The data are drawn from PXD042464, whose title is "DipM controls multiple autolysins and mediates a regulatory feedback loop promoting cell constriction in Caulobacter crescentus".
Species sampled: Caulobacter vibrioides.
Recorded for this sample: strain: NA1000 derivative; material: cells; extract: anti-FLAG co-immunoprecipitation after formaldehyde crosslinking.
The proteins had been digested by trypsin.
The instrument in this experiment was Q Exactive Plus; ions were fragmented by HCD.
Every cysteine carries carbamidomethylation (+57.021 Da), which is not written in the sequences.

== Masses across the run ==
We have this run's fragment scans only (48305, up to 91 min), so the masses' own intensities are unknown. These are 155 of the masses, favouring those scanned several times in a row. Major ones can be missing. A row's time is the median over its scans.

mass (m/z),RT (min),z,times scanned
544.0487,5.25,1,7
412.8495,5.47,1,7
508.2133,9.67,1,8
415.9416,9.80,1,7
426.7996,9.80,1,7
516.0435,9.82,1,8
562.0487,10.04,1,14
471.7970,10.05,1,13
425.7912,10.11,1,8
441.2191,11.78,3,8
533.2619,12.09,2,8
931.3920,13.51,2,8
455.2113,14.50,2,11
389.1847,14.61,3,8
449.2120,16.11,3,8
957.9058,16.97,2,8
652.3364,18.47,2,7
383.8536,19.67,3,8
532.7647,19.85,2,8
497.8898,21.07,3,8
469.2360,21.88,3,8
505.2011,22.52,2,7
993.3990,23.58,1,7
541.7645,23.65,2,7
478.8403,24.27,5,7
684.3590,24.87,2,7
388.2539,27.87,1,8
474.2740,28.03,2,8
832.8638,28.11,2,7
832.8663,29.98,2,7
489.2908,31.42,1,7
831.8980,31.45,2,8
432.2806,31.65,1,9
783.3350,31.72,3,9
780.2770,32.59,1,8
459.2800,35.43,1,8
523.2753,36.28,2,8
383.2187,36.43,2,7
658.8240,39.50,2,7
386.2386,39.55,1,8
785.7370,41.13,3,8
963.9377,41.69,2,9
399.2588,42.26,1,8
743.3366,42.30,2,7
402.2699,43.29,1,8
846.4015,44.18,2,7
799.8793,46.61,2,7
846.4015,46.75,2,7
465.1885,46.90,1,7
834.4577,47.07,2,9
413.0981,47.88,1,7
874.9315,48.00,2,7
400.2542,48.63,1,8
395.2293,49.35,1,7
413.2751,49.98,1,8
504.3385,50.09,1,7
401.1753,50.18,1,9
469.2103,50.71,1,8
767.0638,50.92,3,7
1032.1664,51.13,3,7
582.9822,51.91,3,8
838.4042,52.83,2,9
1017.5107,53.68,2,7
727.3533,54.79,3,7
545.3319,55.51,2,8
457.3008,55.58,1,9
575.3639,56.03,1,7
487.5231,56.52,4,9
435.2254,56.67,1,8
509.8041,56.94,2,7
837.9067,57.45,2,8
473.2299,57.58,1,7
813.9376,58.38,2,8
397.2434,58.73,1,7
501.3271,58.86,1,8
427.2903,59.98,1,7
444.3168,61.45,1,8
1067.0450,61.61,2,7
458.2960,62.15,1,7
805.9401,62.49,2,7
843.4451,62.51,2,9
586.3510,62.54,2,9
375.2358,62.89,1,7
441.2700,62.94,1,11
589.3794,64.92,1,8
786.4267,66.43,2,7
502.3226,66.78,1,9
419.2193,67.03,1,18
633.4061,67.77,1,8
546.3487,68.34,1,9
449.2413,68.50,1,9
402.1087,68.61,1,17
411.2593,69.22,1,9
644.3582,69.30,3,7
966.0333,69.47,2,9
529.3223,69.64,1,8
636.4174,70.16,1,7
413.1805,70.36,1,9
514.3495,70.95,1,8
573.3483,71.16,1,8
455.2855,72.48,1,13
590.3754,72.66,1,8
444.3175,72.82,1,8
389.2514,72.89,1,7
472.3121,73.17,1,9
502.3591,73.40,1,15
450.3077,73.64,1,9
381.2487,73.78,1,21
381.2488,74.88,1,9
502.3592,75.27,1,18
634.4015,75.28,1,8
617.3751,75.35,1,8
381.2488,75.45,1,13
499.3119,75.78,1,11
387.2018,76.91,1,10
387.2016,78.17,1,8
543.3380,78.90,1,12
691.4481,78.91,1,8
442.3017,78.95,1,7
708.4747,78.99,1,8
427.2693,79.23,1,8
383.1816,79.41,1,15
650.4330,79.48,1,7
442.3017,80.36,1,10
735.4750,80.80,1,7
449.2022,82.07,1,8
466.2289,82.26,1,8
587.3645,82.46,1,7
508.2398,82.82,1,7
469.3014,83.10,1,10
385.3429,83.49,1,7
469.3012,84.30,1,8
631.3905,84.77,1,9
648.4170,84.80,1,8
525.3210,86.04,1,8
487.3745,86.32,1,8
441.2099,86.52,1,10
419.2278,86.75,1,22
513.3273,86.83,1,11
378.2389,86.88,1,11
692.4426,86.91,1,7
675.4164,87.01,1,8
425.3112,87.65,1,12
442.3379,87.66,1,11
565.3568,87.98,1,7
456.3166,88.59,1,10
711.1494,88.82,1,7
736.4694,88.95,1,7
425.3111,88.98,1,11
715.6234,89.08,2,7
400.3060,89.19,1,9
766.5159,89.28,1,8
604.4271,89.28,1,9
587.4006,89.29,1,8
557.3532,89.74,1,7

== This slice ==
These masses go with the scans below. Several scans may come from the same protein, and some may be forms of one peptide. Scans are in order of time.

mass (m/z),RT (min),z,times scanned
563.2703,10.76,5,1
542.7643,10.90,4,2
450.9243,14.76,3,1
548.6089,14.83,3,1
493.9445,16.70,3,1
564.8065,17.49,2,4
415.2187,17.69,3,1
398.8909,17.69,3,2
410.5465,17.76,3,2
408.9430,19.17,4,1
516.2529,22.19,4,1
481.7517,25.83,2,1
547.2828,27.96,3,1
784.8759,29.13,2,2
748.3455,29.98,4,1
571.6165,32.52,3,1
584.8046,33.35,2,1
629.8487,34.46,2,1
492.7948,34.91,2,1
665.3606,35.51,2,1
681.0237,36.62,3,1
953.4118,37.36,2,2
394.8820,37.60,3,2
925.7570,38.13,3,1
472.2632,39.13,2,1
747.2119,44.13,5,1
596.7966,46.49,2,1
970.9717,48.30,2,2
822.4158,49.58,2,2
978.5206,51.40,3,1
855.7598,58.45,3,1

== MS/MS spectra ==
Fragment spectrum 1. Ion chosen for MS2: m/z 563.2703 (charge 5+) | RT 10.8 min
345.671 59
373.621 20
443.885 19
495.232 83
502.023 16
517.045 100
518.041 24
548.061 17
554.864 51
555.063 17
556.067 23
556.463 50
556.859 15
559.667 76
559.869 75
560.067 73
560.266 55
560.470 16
Peak labels: -
Top hit: not identified

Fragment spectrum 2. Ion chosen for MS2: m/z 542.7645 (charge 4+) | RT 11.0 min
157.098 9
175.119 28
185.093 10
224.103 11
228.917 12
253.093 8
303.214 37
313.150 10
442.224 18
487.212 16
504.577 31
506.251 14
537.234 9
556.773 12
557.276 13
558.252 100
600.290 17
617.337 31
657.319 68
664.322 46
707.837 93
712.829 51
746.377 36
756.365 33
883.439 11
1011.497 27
Peak labels: -
Top hit: unidentified

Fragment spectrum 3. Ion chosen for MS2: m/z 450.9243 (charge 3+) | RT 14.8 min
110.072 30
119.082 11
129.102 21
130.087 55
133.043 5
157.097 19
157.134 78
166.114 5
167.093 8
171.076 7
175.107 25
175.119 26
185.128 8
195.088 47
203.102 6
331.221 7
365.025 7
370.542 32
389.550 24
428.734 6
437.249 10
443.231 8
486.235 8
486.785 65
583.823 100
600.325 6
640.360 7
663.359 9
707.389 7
Peak labels: 175.119 -> y1+ | 331.221 -> y2+ | 166.114 -> y2++ | 437.249 -> y7++ | 486.785 -> y8++ | 370.542 -> y9+++ | 583.823 -> y10++ | 389.550 -> y10+++ | 640.360 -> y11++ | 185.128 -> b2+ | 443.231 -> y3-NH3+ | 428.734 -> y7-NH3++ | 157.134 -> a2+ | 167.093 -> internal GH-CO | 195.088 -> internal GH | 110.072 -> imm H
Top hit: ALGHVQSVVERR
Estimated probability: 0.99
From: Beta sliding clamp (dnaN, B8GXP6)

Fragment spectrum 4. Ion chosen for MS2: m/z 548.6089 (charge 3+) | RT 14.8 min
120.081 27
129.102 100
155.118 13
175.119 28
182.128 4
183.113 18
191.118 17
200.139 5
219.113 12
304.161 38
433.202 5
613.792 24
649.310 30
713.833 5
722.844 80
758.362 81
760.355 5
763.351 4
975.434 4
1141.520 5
Peak labels: 175.119 -> y1+ | 304.161 -> y2+ | 433.202 -> y3+ | 613.792 -> y10++ | 649.310 -> y11++ | 722.844 -> y12++ | 758.362 -> y13++ | 200.139 -> b2+ | 760.355 -> y6-NH3+ | 713.833 -> y12-H2O++ | 182.128 -> b2-H2O+ | 183.113 -> b2-NH3+ | 191.118 -> internal AF-CO | 219.113 -> internal AF | 120.081 -> imm F
Top hit: KAFASFSQTSREER
Estimated probability: 0.99
From: Aldehyde dehydrogenase (CCNA_00424, A0A0H3C6U9)

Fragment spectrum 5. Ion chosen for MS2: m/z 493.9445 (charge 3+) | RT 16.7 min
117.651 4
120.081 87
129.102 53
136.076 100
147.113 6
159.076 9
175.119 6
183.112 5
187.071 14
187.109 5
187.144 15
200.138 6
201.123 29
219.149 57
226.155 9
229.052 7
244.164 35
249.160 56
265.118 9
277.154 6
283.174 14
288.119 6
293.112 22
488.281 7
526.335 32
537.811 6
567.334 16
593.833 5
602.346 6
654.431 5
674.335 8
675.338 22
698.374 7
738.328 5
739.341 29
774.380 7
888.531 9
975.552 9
Peak labels: 147.113 -> y1+ | 244.164 -> y2+ | 526.335 -> y5+ | 654.431 -> y6+ | 888.531 -> y8+ | 975.552 -> y9+ | 488.281 -> y9++ | 537.811 -> y10++ | 602.346 -> y11++ | 277.154 -> b2+ | 129.102 -> y1-H2O+ | 226.155 -> y2-H2O+ | 593.833 -> y11-NH3++ | 249.160 -> a2+ | 283.174 -> internal KPG | 136.076 -> imm Y
Top hit: LYEVSYAKPGKPK
Estimated probability: 0.99
From: Xaa-pro dipeptidyl-peptidase (CCNA_02237, A0A0H3CBJ5)

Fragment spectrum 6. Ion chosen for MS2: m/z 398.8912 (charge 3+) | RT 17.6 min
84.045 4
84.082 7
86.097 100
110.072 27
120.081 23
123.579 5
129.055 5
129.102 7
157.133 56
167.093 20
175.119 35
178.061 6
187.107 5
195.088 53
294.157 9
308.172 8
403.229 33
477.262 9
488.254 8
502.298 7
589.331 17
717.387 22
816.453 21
Peak labels: 175.119 -> y1+ | 403.229 -> y3+ | 502.298 -> y4+ | 589.331 -> y5+ | 717.387 -> y6+ | 816.453 -> y7+ | 477.262 -> y8++ | 157.133 -> a2+ | 167.093 -> internal GH-CO | 187.107 -> internal SV | 195.088 -> internal GH | 294.157 -> internal GHV | 308.172 -> internal LGH | 84.045 -> imm E-H2O | 86.097 -> imm L/I | 110.072 -> imm H
Top hit: ALGHVQSVVER
Estimated probability: 0.99
From: Beta sliding clamp (dnaN, B8GXP6)

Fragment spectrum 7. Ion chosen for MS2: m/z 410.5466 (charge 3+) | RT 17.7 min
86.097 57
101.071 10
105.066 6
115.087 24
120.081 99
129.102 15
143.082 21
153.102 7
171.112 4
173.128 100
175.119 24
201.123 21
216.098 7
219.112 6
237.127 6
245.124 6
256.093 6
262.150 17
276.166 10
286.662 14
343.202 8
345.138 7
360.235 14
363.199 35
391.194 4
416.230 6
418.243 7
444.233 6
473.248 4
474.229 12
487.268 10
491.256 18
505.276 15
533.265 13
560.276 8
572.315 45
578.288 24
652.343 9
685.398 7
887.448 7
Peak labels: 175.119 -> y1+ | 262.150 -> y2+ | 363.199 -> y3+ | 491.256 -> y4+ | 578.288 -> y5+ | 418.243 -> b4+ | 505.276 -> b5+ | 652.343 -> b6+ | 245.124 -> y2-NH3+ | 473.248 -> y4-H2O+ | 474.229 -> y4-NH3+ | 237.127 -> y4-H2O++ | 560.276 -> y5-H2O+ | 487.268 -> b5-H2O+ | 216.098 -> internal SQ | 219.112 -> internal AF | 101.071 -> imm Q | 120.081 -> imm F
Top hit: KAFASFSQTSR
Estimated probability: 0.99
From: Aldehyde dehydrogenase (CCNA_00424, A0A0H3C6U9)

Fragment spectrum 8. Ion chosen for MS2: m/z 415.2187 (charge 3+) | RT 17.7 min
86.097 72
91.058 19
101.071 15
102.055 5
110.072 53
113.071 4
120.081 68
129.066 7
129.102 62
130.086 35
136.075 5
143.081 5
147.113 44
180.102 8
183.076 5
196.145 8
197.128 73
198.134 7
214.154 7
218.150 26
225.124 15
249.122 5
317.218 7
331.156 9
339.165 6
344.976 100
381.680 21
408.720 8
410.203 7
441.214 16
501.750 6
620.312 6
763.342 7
Peak labels: 147.113 -> y1+ | 218.150 -> y2+ | 317.218 -> y3+ | 408.720 -> y7++ | 501.750 -> y9++ | 129.102 -> y1-H2O+ | 130.086 -> y1-NH3+ | 225.124 -> b2-NH3+ | 339.165 -> b3-H2O+ | 410.203 -> b4-H2O+ | 331.156 -> b6-H2O++ | 763.342 -> b7-NH3+ | 381.680 -> b7-H2O++ | 101.071 -> a1+ | 214.154 -> a2+ | 249.122 -> internal TF | 86.097 -> imm L/I | 110.072 -> imm H | 120.081 -> imm F
Top hit: QIDAHNTFVAK
Estimated probability: 0.99
From: Flagellin (fljJ, A0A0H3C8A4)

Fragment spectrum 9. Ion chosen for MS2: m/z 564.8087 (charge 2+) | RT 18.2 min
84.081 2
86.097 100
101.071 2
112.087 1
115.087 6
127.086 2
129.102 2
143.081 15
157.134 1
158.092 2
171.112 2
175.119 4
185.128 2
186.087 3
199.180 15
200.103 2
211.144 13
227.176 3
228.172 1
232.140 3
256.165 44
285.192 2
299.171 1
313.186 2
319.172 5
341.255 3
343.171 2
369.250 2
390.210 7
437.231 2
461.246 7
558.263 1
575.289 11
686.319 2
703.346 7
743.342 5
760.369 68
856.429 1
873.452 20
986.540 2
Peak labels: 175.119 -> y1+ | 232.140 -> y2+ | 319.172 -> y3+ | 390.210 -> y4+ | 461.246 -> y5+ | 575.289 -> y6+ | 703.346 -> y7+ | 760.369 -> y8+ | 873.452 -> y9+ | 437.231 -> y9++ | 986.540 -> y10+ | 143.081 -> b2+ | 256.165 -> b3+ | 369.250 -> b4+ | 158.092 -> y1-NH3+ | 558.263 -> y6-NH3+ | 686.319 -> y7-NH3+ | 343.171 -> y7-H2O++ | 743.342 -> y8-NH3+ | 856.429 -> y9-NH3+ | 115.087 -> a2+ | 228.172 -> a3+ | 341.255 -> a4+ | 157.134 -> internal AL-CO | 171.112 -> internal IG | 185.128 -> internal AL | 186.087 -> internal GQ | 199.180 -> internal LI-CO | 227.176 -> internal LI | 299.171 -> internal IGQ | 86.097 -> imm L/I | 101.071 -> imm Q | 112.087 -> imm R-NH3
Top hit: AALIGQNAASGR
Estimated probability: 0.99
From: Beta-barrel assembly machine (BAM) protein BamF (bamF, A0A0H3C6G4)

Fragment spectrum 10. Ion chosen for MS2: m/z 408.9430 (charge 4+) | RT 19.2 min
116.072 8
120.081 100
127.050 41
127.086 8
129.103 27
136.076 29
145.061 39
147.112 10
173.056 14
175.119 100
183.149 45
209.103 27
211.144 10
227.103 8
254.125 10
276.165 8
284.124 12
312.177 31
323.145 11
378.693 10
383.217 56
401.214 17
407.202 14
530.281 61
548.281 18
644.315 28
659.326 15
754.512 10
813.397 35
Peak labels: 175.119 -> y1+ | 312.177 -> y2+ | 383.217 -> y3+ | 530.281 -> y4+ | 659.326 -> y5+ | 378.693 -> y6++ | 813.397 -> y7+ | 407.202 -> y7++ | 173.056 -> b2+ | 145.061 -> a2+ | 183.149 -> internal PI-CO | 209.103 -> internal AH | 211.144 -> internal PI | 227.103 -> internal PE | 284.124 -> internal GPE | 323.145 -> internal NAH | 120.081 -> imm F
Top hit: DGDNAHPIGPEFAHR
Estimated probability: 0.99
From: Acyl-CoA dehydrogenase (CCNA_01368, A0A0H3C7R5)

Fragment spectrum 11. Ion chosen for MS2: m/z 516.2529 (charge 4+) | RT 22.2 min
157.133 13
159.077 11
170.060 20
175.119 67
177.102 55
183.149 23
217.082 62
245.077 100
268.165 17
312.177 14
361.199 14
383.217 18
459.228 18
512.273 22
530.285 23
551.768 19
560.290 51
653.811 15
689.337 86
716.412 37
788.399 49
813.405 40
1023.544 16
Compared with scan 10, the neutral mass is about 429.24 Da heavier. Shared peaks include that scan's y1+, y2+, y3+, y4+ and y7+.
Peak labels: 175.119 -> y1+ | 312.177 -> y2+ | 383.217 -> y3+ | 530.285 -> y4+ | 813.405 -> y7+ | 1023.544 -> y9+ | 512.273 -> y9++ | 653.811 -> b13++ | 177.102 -> a2+ | 268.165 -> internal PIG
Top hit: GFPKDGDNAHPIGPEFAHR
Estimated probability: 0.90
From: Acyl-CoA dehydrogenase (CCNA_01368, A0A0H3C7R5)

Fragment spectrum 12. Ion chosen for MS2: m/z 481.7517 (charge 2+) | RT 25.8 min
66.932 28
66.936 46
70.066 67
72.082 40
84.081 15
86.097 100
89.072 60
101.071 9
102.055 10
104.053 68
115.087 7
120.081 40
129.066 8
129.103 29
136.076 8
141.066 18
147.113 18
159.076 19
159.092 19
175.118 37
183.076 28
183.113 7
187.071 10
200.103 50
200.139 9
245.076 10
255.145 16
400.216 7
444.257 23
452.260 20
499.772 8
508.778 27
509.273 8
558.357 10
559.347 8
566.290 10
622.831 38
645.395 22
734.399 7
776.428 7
Peak labels: 147.113 -> y1+ | 558.357 -> y6+ | 645.395 -> y7+ | 776.428 -> y8+ | 187.071 -> b2+ | 129.103 -> y1-H2O+ | 159.076 -> a2+ | 72.082 -> imm V | 84.081 -> imm K-NH3 | 86.097 -> imm L/I | 104.053 -> imm M
Top hit: ADMSALGAVK
Estimated probability: 0.90
From: Flagellin (fljJ, A0A0H3C8A4)

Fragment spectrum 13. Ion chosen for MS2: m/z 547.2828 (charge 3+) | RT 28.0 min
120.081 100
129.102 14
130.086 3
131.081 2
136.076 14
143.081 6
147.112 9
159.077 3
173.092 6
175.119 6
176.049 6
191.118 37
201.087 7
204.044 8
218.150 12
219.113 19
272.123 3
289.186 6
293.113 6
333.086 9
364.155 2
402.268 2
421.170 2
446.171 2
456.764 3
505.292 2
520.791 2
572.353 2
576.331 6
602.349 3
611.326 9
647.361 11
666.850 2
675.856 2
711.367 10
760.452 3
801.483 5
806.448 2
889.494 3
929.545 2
Peak labels: 147.112 -> y1+ | 218.150 -> y2+ | 289.186 -> y3+ | 402.268 -> y4+ | 602.349 -> y6+ | 801.483 -> y8+ | 929.545 -> y9+ | 611.326 -> y11++ | 711.367 -> y13++ | 219.113 -> b2+ | 129.102 -> y1-H2O+ | 130.086 -> y1-NH3+ | 456.764 -> y9-NH3++ | 520.791 -> y10-H2O++ | 666.850 -> y12-H2O++ | 191.118 -> a2+ | 143.081 -> internal AA | 173.092 -> internal AE-CO | 201.087 -> internal AE | 272.123 -> internal AAE | 293.113 -> internal EY | 421.170 -> internal YEQ | 120.081 -> imm F | 136.076 -> imm Y
Top hit: FAAEYEQAKAELAAK
Estimated probability: 0.99
From: Nitropropane dioxygenase/trans-enoyl-CoA reductase family protein (CCNA_02457, A0A0H3CC55)

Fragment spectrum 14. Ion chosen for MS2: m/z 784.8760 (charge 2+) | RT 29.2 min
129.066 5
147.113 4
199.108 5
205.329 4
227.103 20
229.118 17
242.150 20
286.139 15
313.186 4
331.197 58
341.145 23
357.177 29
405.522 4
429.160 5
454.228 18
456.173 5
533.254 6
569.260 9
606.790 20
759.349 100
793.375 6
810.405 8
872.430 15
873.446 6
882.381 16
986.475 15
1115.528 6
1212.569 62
Peak labels: 147.113 -> y1+ | 331.197 -> y3+ | 533.254 -> y5+ | 759.349 -> y7+ | 872.430 -> y8+ | 986.475 -> y9+ | 1115.528 -> y10+ | 1212.569 -> y11+ | 606.790 -> y11++ | 129.066 -> b2+ | 242.150 -> b3+ | 357.177 -> b4+ | 454.228 -> b5+ | 810.405 -> b8+ | 313.186 -> y3-H2O+ | 793.375 -> b8-NH3+ | 199.108 -> internal PE-CO | 227.103 -> internal PE | 229.118 -> internal LD | 286.139 -> internal GLD | 341.145 -> internal PEN | 429.160 -> internal PESD | 456.173 -> internal DPEN
Top hit: AGLDPENLPESDPSK
Estimated probability: 0.99
From: Nitropropane dioxygenase/trans-enoyl-CoA reductase family protein (CCNA_02457, A0A0H3CC55)

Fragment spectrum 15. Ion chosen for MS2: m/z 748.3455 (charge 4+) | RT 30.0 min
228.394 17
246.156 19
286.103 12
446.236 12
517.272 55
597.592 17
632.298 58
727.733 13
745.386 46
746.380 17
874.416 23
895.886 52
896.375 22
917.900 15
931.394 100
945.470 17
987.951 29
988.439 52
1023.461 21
Peak labels: 246.156 -> y2+ | 446.236 -> y4+ | 517.272 -> y5+ | 632.298 -> y6+ | 745.386 -> y7+ | 874.416 -> y8+ | 945.470 -> y9+ | 895.886 -> b18++ | 597.592 -> b18+++ | 931.394 -> b19++ | 987.951 -> b20++ | 1023.461 -> b21++
Top hit: ANAPSCGHDHHNHGVAGAALAAELDAAEAR
Estimated probability: 0.90
From: Zinc uptake regulation protein (CCNA_00362, A0A0H3C4D3)

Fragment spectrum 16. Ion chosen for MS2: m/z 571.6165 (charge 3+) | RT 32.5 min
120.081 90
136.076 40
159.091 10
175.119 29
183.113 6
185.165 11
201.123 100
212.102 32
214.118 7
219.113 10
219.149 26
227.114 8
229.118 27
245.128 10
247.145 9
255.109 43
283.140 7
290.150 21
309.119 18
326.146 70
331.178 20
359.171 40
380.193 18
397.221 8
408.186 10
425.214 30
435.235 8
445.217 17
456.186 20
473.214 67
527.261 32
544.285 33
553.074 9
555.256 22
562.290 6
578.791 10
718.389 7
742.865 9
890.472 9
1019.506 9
Peak labels: 175.119 -> y1+ | 718.389 -> y7+ | 890.472 -> y9+ | 1019.506 -> y10+ | 578.791 -> y11++ | 742.865 -> y14++ | 229.118 -> b2+ | 201.123 -> a2+ | 159.091 -> imm W
Top hit: DLAAWHETASANASLR
Estimated probability: 0.90
From: ASC-1 homology domain protein (CCNA_00804, A0A0H3C5L6)

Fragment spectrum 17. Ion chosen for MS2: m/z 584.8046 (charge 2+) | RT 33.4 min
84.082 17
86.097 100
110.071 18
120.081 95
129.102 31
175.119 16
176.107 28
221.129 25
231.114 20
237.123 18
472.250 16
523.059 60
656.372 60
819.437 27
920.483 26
Peak labels: 175.119 -> y1+ | 472.250 -> y4+ | 656.372 -> y6+ | 819.437 -> y7+ | 920.483 -> y8+ | 231.114 -> b2-H2O+ | 221.129 -> a2+ | 86.097 -> imm L/I | 120.081 -> imm F
Top hit: FTTYAIEAPR
Estimated probability: 0.99
From: Aspartate 1-decarboxylase (panD, B8GYS2)

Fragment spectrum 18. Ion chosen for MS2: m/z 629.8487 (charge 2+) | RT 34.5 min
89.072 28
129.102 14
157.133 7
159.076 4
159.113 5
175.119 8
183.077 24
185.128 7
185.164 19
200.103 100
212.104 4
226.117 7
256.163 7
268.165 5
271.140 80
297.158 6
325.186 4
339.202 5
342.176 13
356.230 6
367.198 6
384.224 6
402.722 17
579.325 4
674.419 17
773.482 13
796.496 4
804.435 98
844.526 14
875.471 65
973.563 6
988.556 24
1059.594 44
Peak labels: 175.119 -> y1+ | 579.325 -> y5+ | 804.435 -> y7+ | 402.722 -> y7++ | 875.471 -> y8+ | 988.556 -> y9+ | 1059.594 -> y10+ | 200.103 -> b2+ | 271.140 -> b3+ | 384.224 -> b4+ | 183.077 -> b2-NH3+ | 367.198 -> b4-NH3+ | 356.230 -> a4+ | 157.133 -> internal AI-CO | 185.128 -> internal AI | 226.117 -> internal PQ | 256.163 -> internal AIA | 297.158 -> internal APQ | 325.186 -> internal PQV
Top hit: AQAIAPQVSAFR
Estimated probability: 0.99
From: MA superfamily peptidase (CCNA_01122, A0A0H3C6I6)
Further peaks fit a co-eluting peptide: GTAGEAVTLTIAR, 2+, precursor 630.35. Ions: 159.076 -> b2+ | 674.419 -> y6+ | 773.482 -> y7+ | 844.526 -> y8+ | 973.563 -> y9+

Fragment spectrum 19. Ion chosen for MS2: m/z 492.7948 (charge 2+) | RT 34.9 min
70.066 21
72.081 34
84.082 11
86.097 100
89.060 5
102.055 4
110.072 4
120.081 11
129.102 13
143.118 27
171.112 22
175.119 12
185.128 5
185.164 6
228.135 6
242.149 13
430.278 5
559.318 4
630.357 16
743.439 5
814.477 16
Peak labels: 175.119 -> y1+ | 430.278 -> y4+ | 559.318 -> y5+ | 630.357 -> y6+ | 743.439 -> y7+ | 814.477 -> y8+ | 171.112 -> b2+ | 242.149 -> b3+ | 143.118 -> a2+ | 185.128 -> internal AL | 72.081 -> imm V | 86.097 -> imm L/I | 102.055 -> imm E
Top hit: AVALAEIAAR
Estimated probability: 0.99
From: Rrf2 family protein (CCNA_01942, A0A0H3C7T4)

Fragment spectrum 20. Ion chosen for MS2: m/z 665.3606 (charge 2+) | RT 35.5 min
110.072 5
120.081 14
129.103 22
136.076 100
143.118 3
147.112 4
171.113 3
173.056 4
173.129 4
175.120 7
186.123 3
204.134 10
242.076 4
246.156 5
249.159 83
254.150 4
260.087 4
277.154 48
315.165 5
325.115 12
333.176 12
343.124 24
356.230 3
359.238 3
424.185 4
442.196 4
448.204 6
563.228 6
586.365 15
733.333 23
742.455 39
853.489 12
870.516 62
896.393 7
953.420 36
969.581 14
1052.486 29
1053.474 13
Peak labels: 175.120 -> y1+ | 246.156 -> y2+ | 359.238 -> y3+ | 586.365 -> y5+ | 742.455 -> y7+ | 870.516 -> y8+ | 969.581 -> y9+ | 173.056 -> b2+ | 260.087 -> b3+ | 853.489 -> y8-NH3+ | 242.076 -> b3-H2O+ | 343.124 -> b4-H2O+ | 442.196 -> b5-H2O+
Top hit: DGSTVQGVNLIAR
Estimated probability: 0.99
From: Aminopeptidase (CCNA_02588, A0A0H3CB14)
Further peaks fit a co-eluting peptide: YLVGYGLDDEGK, 2+, precursor 664.82. Ions: 147.112 -> y1+ | 204.134 -> y2+ | 277.154 -> b2+ | 333.176 -> y3+ | 448.204 -> y4+ | 563.228 -> y5+ | 733.333 -> y7+ | 896.393 -> y8+ | 953.420 -> y9+ | 1052.486 -> y10+

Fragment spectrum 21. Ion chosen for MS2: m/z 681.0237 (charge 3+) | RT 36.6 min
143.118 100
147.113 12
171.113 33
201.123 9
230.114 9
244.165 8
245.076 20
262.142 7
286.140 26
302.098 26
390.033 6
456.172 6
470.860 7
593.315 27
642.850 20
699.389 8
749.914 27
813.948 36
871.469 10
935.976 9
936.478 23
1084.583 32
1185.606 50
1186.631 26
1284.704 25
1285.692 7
Peak labels: 147.113 -> y1+ | 262.142 -> y2+ | 871.469 -> y8+ | 1084.583 -> y11+ | 1185.606 -> y12+ | 593.315 -> y12++ | 1284.704 -> y13+ | 642.850 -> y13++ | 699.389 -> y14++ | 749.914 -> y15++ | 813.948 -> y17++ | 935.976 -> y19++ | 171.113 -> b2+ | 286.140 -> b3+ | 143.118 -> a2+ | 201.123 -> internal VT | 230.114 -> internal GAT | 245.076 -> internal DE | 302.098 -> internal DEG
Top hit: GIDEGATLVTGGVGRPEGLDK
Estimated probability: 0.99
From: Aldehyde dehydrogenase (CCNA_00424, A0A0H3C6U9)

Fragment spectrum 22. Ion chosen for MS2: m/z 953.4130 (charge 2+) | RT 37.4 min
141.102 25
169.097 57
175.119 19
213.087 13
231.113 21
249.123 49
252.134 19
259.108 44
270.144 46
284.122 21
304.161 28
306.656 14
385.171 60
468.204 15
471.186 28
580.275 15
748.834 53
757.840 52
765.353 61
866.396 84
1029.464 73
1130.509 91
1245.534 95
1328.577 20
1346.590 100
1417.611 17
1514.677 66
Peak labels: 175.119 -> y1+ | 304.161 -> y2+ | 580.275 -> y4+ | 765.353 -> y6+ | 866.396 -> y7+ | 1029.464 -> y8+ | 1130.509 -> y9+ | 1245.534 -> y10+ | 1346.590 -> y11+ | 1417.611 -> y12+ | 1514.677 -> y13+ | 757.840 -> y13++ | 1328.577 -> y11-H2O+ | 748.834 -> y13-H2O++ | 259.108 -> b2-H2O+ | 471.186 -> b4-H2O+ | 249.123 -> a2+ | 141.102 -> internal PA-CO | 169.097 -> internal PA | 213.087 -> internal DP | 252.134 -> internal PAT-H2O | 270.144 -> internal PAT | 284.122 -> internal DPA | 385.171 -> internal DPAT
Top hit: EFDPATDTYTGQFEER
Estimated probability: 0.99
From: ASC-1 homology domain protein (CCNA_00804, A0A0H3C5L6)

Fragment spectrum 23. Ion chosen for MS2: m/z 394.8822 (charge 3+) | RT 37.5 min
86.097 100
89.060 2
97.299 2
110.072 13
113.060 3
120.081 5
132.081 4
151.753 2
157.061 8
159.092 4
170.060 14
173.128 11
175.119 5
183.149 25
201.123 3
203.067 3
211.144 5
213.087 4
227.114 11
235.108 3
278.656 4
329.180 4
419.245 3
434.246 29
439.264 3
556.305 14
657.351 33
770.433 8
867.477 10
Peak labels: 175.119 -> y1+ | 419.245 -> y3+ | 556.305 -> y4+ | 278.656 -> y4++ | 657.351 -> y5+ | 329.180 -> y5++ | 770.433 -> y6+ | 867.477 -> y7+ | 434.246 -> y7++ | 201.123 -> b2+ | 173.128 -> a2+ | 183.149 -> internal PI-CO | 203.067 -> internal SD | 211.144 -> internal PI | 213.087 -> internal DP | 86.097 -> imm L/I | 110.072 -> imm H
Top hit: LSDPITHMLR
Estimated probability: 0.99
From: Chemotaxis protein CheA (cheAI, A0A0H3C5E9)

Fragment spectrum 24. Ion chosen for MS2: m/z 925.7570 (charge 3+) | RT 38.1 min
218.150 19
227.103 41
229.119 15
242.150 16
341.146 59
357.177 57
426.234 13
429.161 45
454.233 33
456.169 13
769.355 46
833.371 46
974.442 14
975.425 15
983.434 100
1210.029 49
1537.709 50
Relative to scan 14, this peptide measures about 1206.51 Da heavier. Recurring here: scan 14's b3+, b4+ and b5+. Moved by the same mass, divided by the ion's charge: scan 14's y3+ to 1537.709 (y15+ here), y11++ to 1210.029 (y23++ here).
Peak labels: 218.150 -> y2+ | 833.371 -> y9+ | 1537.709 -> y15+ | 769.355 -> y15++ | 983.434 -> y19++ | 1210.029 -> y23++ | 242.150 -> b3+ | 357.177 -> b4+ | 454.233 -> b5+ | 974.442 -> y19-H2O++ | 426.234 -> a5+ | 227.103 -> internal PE | 229.119 -> internal LD | 341.146 -> internal PEN | 429.161 -> internal PESD
Top hit: AGLDPENLPESDPSKMNFGSGGNQDAK
Estimated probability: 0.90
From: Nitropropane dioxygenase/trans-enoyl-CoA reductase family protein (CCNA_02457, A0A0H3CC55)

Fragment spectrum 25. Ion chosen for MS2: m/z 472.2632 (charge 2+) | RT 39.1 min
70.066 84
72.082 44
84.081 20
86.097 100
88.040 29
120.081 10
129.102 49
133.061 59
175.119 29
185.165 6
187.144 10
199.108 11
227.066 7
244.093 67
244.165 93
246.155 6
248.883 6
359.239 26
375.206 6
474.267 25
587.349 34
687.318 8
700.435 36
Peak labels: 175.119 -> y1+ | 246.155 -> y2+ | 359.239 -> y3+ | 474.267 -> y4+ | 587.349 -> y5+ | 700.435 -> y6+ | 244.093 -> b2+ | 227.066 -> b2-NH3+ | 88.040 -> a1+ | 86.097 -> imm L/I
Top hit: DQLLDLAR
Estimated probability: 0.90
Lower-ranked matches: DQILDAIR (0.10)
Different peptides fit this precursor.
From: Regulatory protein VirG (CCNA_01240, A0A0H3C6V8)

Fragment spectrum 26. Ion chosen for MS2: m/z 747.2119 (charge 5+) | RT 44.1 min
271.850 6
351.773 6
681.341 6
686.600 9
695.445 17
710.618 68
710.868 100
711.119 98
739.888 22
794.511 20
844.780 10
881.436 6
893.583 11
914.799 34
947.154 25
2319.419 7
Peak labels: 739.888 -> y13++ | 881.436 -> y16++ | 914.799 -> y25+++ | 947.154 -> y26+++ | 695.445 -> b7+ | 794.511 -> b8+ | 893.583 -> b9+
Top hit: VVSKAPLVVPPDYALRPPAPGEPRPQELQPESAAR
Estimated probability: 0.60
Lower-ranked matches: other (0.40)
From: Beta-barrel assembly machine (BAM) protein BamF (bamF, A0A0H3C6G4), if the peptide is right

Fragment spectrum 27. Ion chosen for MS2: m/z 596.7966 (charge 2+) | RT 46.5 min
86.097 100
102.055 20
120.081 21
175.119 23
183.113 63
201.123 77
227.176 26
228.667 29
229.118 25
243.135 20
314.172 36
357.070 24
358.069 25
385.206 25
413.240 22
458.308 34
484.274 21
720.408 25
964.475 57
Peak labels: 175.119 -> y1+ | 458.308 -> y4+ | 720.408 -> y6+ | 964.475 -> y8+ | 229.118 -> b2+ | 102.055 -> a1+ | 201.123 -> a2+ | 227.176 -> internal LL | 86.097 -> imm L/I | 120.081 -> imm F
Top hit: EVEDFDGLLR
Estimated probability: 0.90
From: MA superfamily peptidase (CCNA_01122, A0A0H3C6I6)

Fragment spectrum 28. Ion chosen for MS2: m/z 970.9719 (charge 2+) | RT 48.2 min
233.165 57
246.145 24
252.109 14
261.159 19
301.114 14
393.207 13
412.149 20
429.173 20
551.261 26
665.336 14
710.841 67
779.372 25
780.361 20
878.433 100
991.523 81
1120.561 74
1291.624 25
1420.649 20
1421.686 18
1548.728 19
Peak labels: -
Top hit: not identified

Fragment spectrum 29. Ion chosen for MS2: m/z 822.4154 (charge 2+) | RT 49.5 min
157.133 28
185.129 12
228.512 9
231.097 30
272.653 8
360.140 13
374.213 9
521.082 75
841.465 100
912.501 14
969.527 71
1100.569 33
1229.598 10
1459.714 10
Peak labels: 374.213 -> y3+ | 841.465 -> y7+ | 912.501 -> y8+ | 969.527 -> y9+ | 1100.569 -> y10+ | 1229.598 -> y11+ | 1459.714 -> y13+ | 185.129 -> b2+ | 157.133 -> a2+ | 231.097 -> internal TE | 360.140 -> internal TEE
Top hit: AITEEMGAPAWLAQR
Estimated probability: 0.99
From: Aldehyde dehydrogenase (CCNA_00424, A0A0H3C6U9)

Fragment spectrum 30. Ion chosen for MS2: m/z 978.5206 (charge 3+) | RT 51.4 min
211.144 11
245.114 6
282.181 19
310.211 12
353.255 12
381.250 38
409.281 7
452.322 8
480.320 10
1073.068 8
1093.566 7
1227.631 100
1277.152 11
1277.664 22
Peak labels: 245.114 -> y2+ | 1093.566 -> y9+ | 1073.068 -> y19++ | 1227.631 -> y22++ | 1277.152 -> y23++ | 282.181 -> b3+ | 381.250 -> b4+ | 480.320 -> b5+ | 353.255 -> a4+ | 452.322 -> a5+ | 211.144 -> internal PL | 310.211 -> internal PLV | 409.281 -> internal PLVV | 1277.664 -> y23++ iso1
Top hit: APLVVPPDYALRPPAPGEPRPQELQPE
Estimated probability: 0.60
Lower-ranked matches: other (0.40)
From: Beta-barrel assembly machine (BAM) protein BamF (bamF, A0A0H3C6G4), if the peptide is right

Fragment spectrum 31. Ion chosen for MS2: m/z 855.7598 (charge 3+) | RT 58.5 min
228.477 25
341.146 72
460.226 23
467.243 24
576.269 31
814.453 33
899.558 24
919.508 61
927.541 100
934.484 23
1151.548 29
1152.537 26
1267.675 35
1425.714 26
Peak labels: 576.269 -> y11++ | 814.453 -> b7+ | 927.541 -> b8+ | 1267.675 -> b12+ | 341.146 -> internal PAGD
Top hit: SRFNLPVLPAGDFPVM(ox)SSDGLSSR
Estimated probability: 0.60
Lower-ranked matches: other (0.40)
From: Beta sliding clamp (dnaN, B8GXP6), if the peptide is right

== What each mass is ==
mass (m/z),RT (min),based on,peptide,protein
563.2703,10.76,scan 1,unknown,-
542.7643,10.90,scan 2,unknown,-
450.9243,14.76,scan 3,ALGHVQSVVERR,dnaN
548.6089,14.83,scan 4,KAFASFSQTSREER,Aldehyde dehydrogenase (A0A0H3C6U9)
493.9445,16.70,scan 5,LYEVSYAKPGKPK,Xaa-pro dipeptidyl-peptidase (A0A0H3CBJ5)
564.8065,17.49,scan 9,AALIGQNAASGR,bamF
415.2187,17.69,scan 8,QIDAHNTFVAK,fljJ
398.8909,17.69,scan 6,ALGHVQSVVER,dnaN
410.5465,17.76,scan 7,KAFASFSQTSR,Aldehyde dehydrogenase (A0A0H3C6U9)
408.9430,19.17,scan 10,DGDNAHPIGPEFAHR,Acyl-CoA dehydrogenase (A0A0H3C7R5)
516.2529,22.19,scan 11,GFPKDGDNAHPIGPEFAHR,Acyl-CoA dehydrogenase (A0A0H3C7R5)
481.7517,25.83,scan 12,ADMSALGAVK,fljJ
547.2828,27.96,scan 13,FAAEYEQAKAELAAK,Nitropropane dioxygenase/trans-enoyl-CoA reductase family protein (A0A0H3CC55)
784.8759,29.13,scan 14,AGLDPENLPESDPSK,Nitropropane dioxygenase/trans-enoyl-CoA reductase family protein (A0A0H3CC55)
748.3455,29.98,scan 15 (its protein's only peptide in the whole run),ANAPSCGHDHHNHGVAGAALAAELDAAEAR,Zinc uptake regulation protein (A0A0H3C4D3) (rests on one peptide)
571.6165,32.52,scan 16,DLAAWHETASANASLR,ASC-1 homology domain protein (A0A0H3C5L6)
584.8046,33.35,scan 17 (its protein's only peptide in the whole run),FTTYAIEAPR,panD (rests on one peptide)
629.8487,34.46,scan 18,AQAIAPQVSAFR,MA superfamily peptidase (A0A0H3C6I6)
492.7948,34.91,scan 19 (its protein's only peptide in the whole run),AVALAEIAAR,Rrf2 family protein (A0A0H3C7T4) (rests on one peptide)
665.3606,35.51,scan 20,DGSTVQGVNLIAR,Aminopeptidase (A0A0H3CB14)
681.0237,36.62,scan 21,GIDEGATLVTGGVGRPEGLDK,Aldehyde dehydrogenase (A0A0H3C6U9)
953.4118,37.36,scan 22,EFDPATDTYTGQFEER,ASC-1 homology domain protein (A0A0H3C5L6)
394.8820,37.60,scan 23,LSDPITHMLR,cheAI
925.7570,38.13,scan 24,AGLDPENLPESDPSKMNFGSGGNQDAK,Nitropropane dioxygenase/trans-enoyl-CoA reductase family protein (A0A0H3CC55)
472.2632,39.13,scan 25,DQLLDLAR,Regulatory protein VirG (A0A0H3C6V8)
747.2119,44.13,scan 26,VVSKAPLVVPPDYALRPPAPGEPRPQELQPESAAR (uncertain),"bamF, if the peptide is right"
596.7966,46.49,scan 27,EVEDFDGLLR,MA superfamily peptidase (A0A0H3C6I6)
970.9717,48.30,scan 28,unknown,-
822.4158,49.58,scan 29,AITEEMGAPAWLAQR,Aldehyde dehydrogenase (A0A0H3C6U9)
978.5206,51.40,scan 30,APLVVPPDYALRPPAPGEPRPQELQPE (uncertain),"bamF, if the peptide is right"
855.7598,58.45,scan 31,SRFNLPVLPAGDFPVM(ox)SSDGLSSR (uncertain),"dnaN, if the peptide is right"

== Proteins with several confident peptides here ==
- Scans 3 and 6: 2 peptides of Beta sliding clamp (dnaN, B8GXP6). These scans cover residues 13-24 of its 372 residues. Scan 31 may belong here too.
- Scans 4, 7, 21 and 29: 4 peptides of Aldehyde dehydrogenase (CCNA_00424, A0A0H3C6U9). These scans cover residues 53-66, 87-101 and 336-356 of its 479 residues.
- Scans 8 and 12: 2 peptides of Flagellin (fljJ, A0A0H3C8A4). These scans cover residues 56-65 and 213-223 of its 278 residues.
- Scans 10 and 11: 2 peptides of Acyl-CoA dehydrogenase (CCNA_01368, A0A0H3C7R5). These scans cover residues 354-372 of its 404 residues.
- Scans 13, 14 and 24: 3 peptides of Nitropropane dioxygenase/trans-enoyl-CoA reductase family protein (CCNA_02457, A0A0H3CC55). These scans cover residues 253-279 and 307-321 of its 335 residues.
- Scans 16 and 22: 2 peptides of ASC-1 homology domain protein (CCNA_00804, A0A0H3C5L6). These scans cover residues 42-57 and 99-114 of its 161 residues.
- Scans 18 and 27: 2 peptides of MA superfamily peptidase (CCNA_01122, A0A0H3C6I6). These scans cover residues 59-68 and 436-447 of its 511 residues.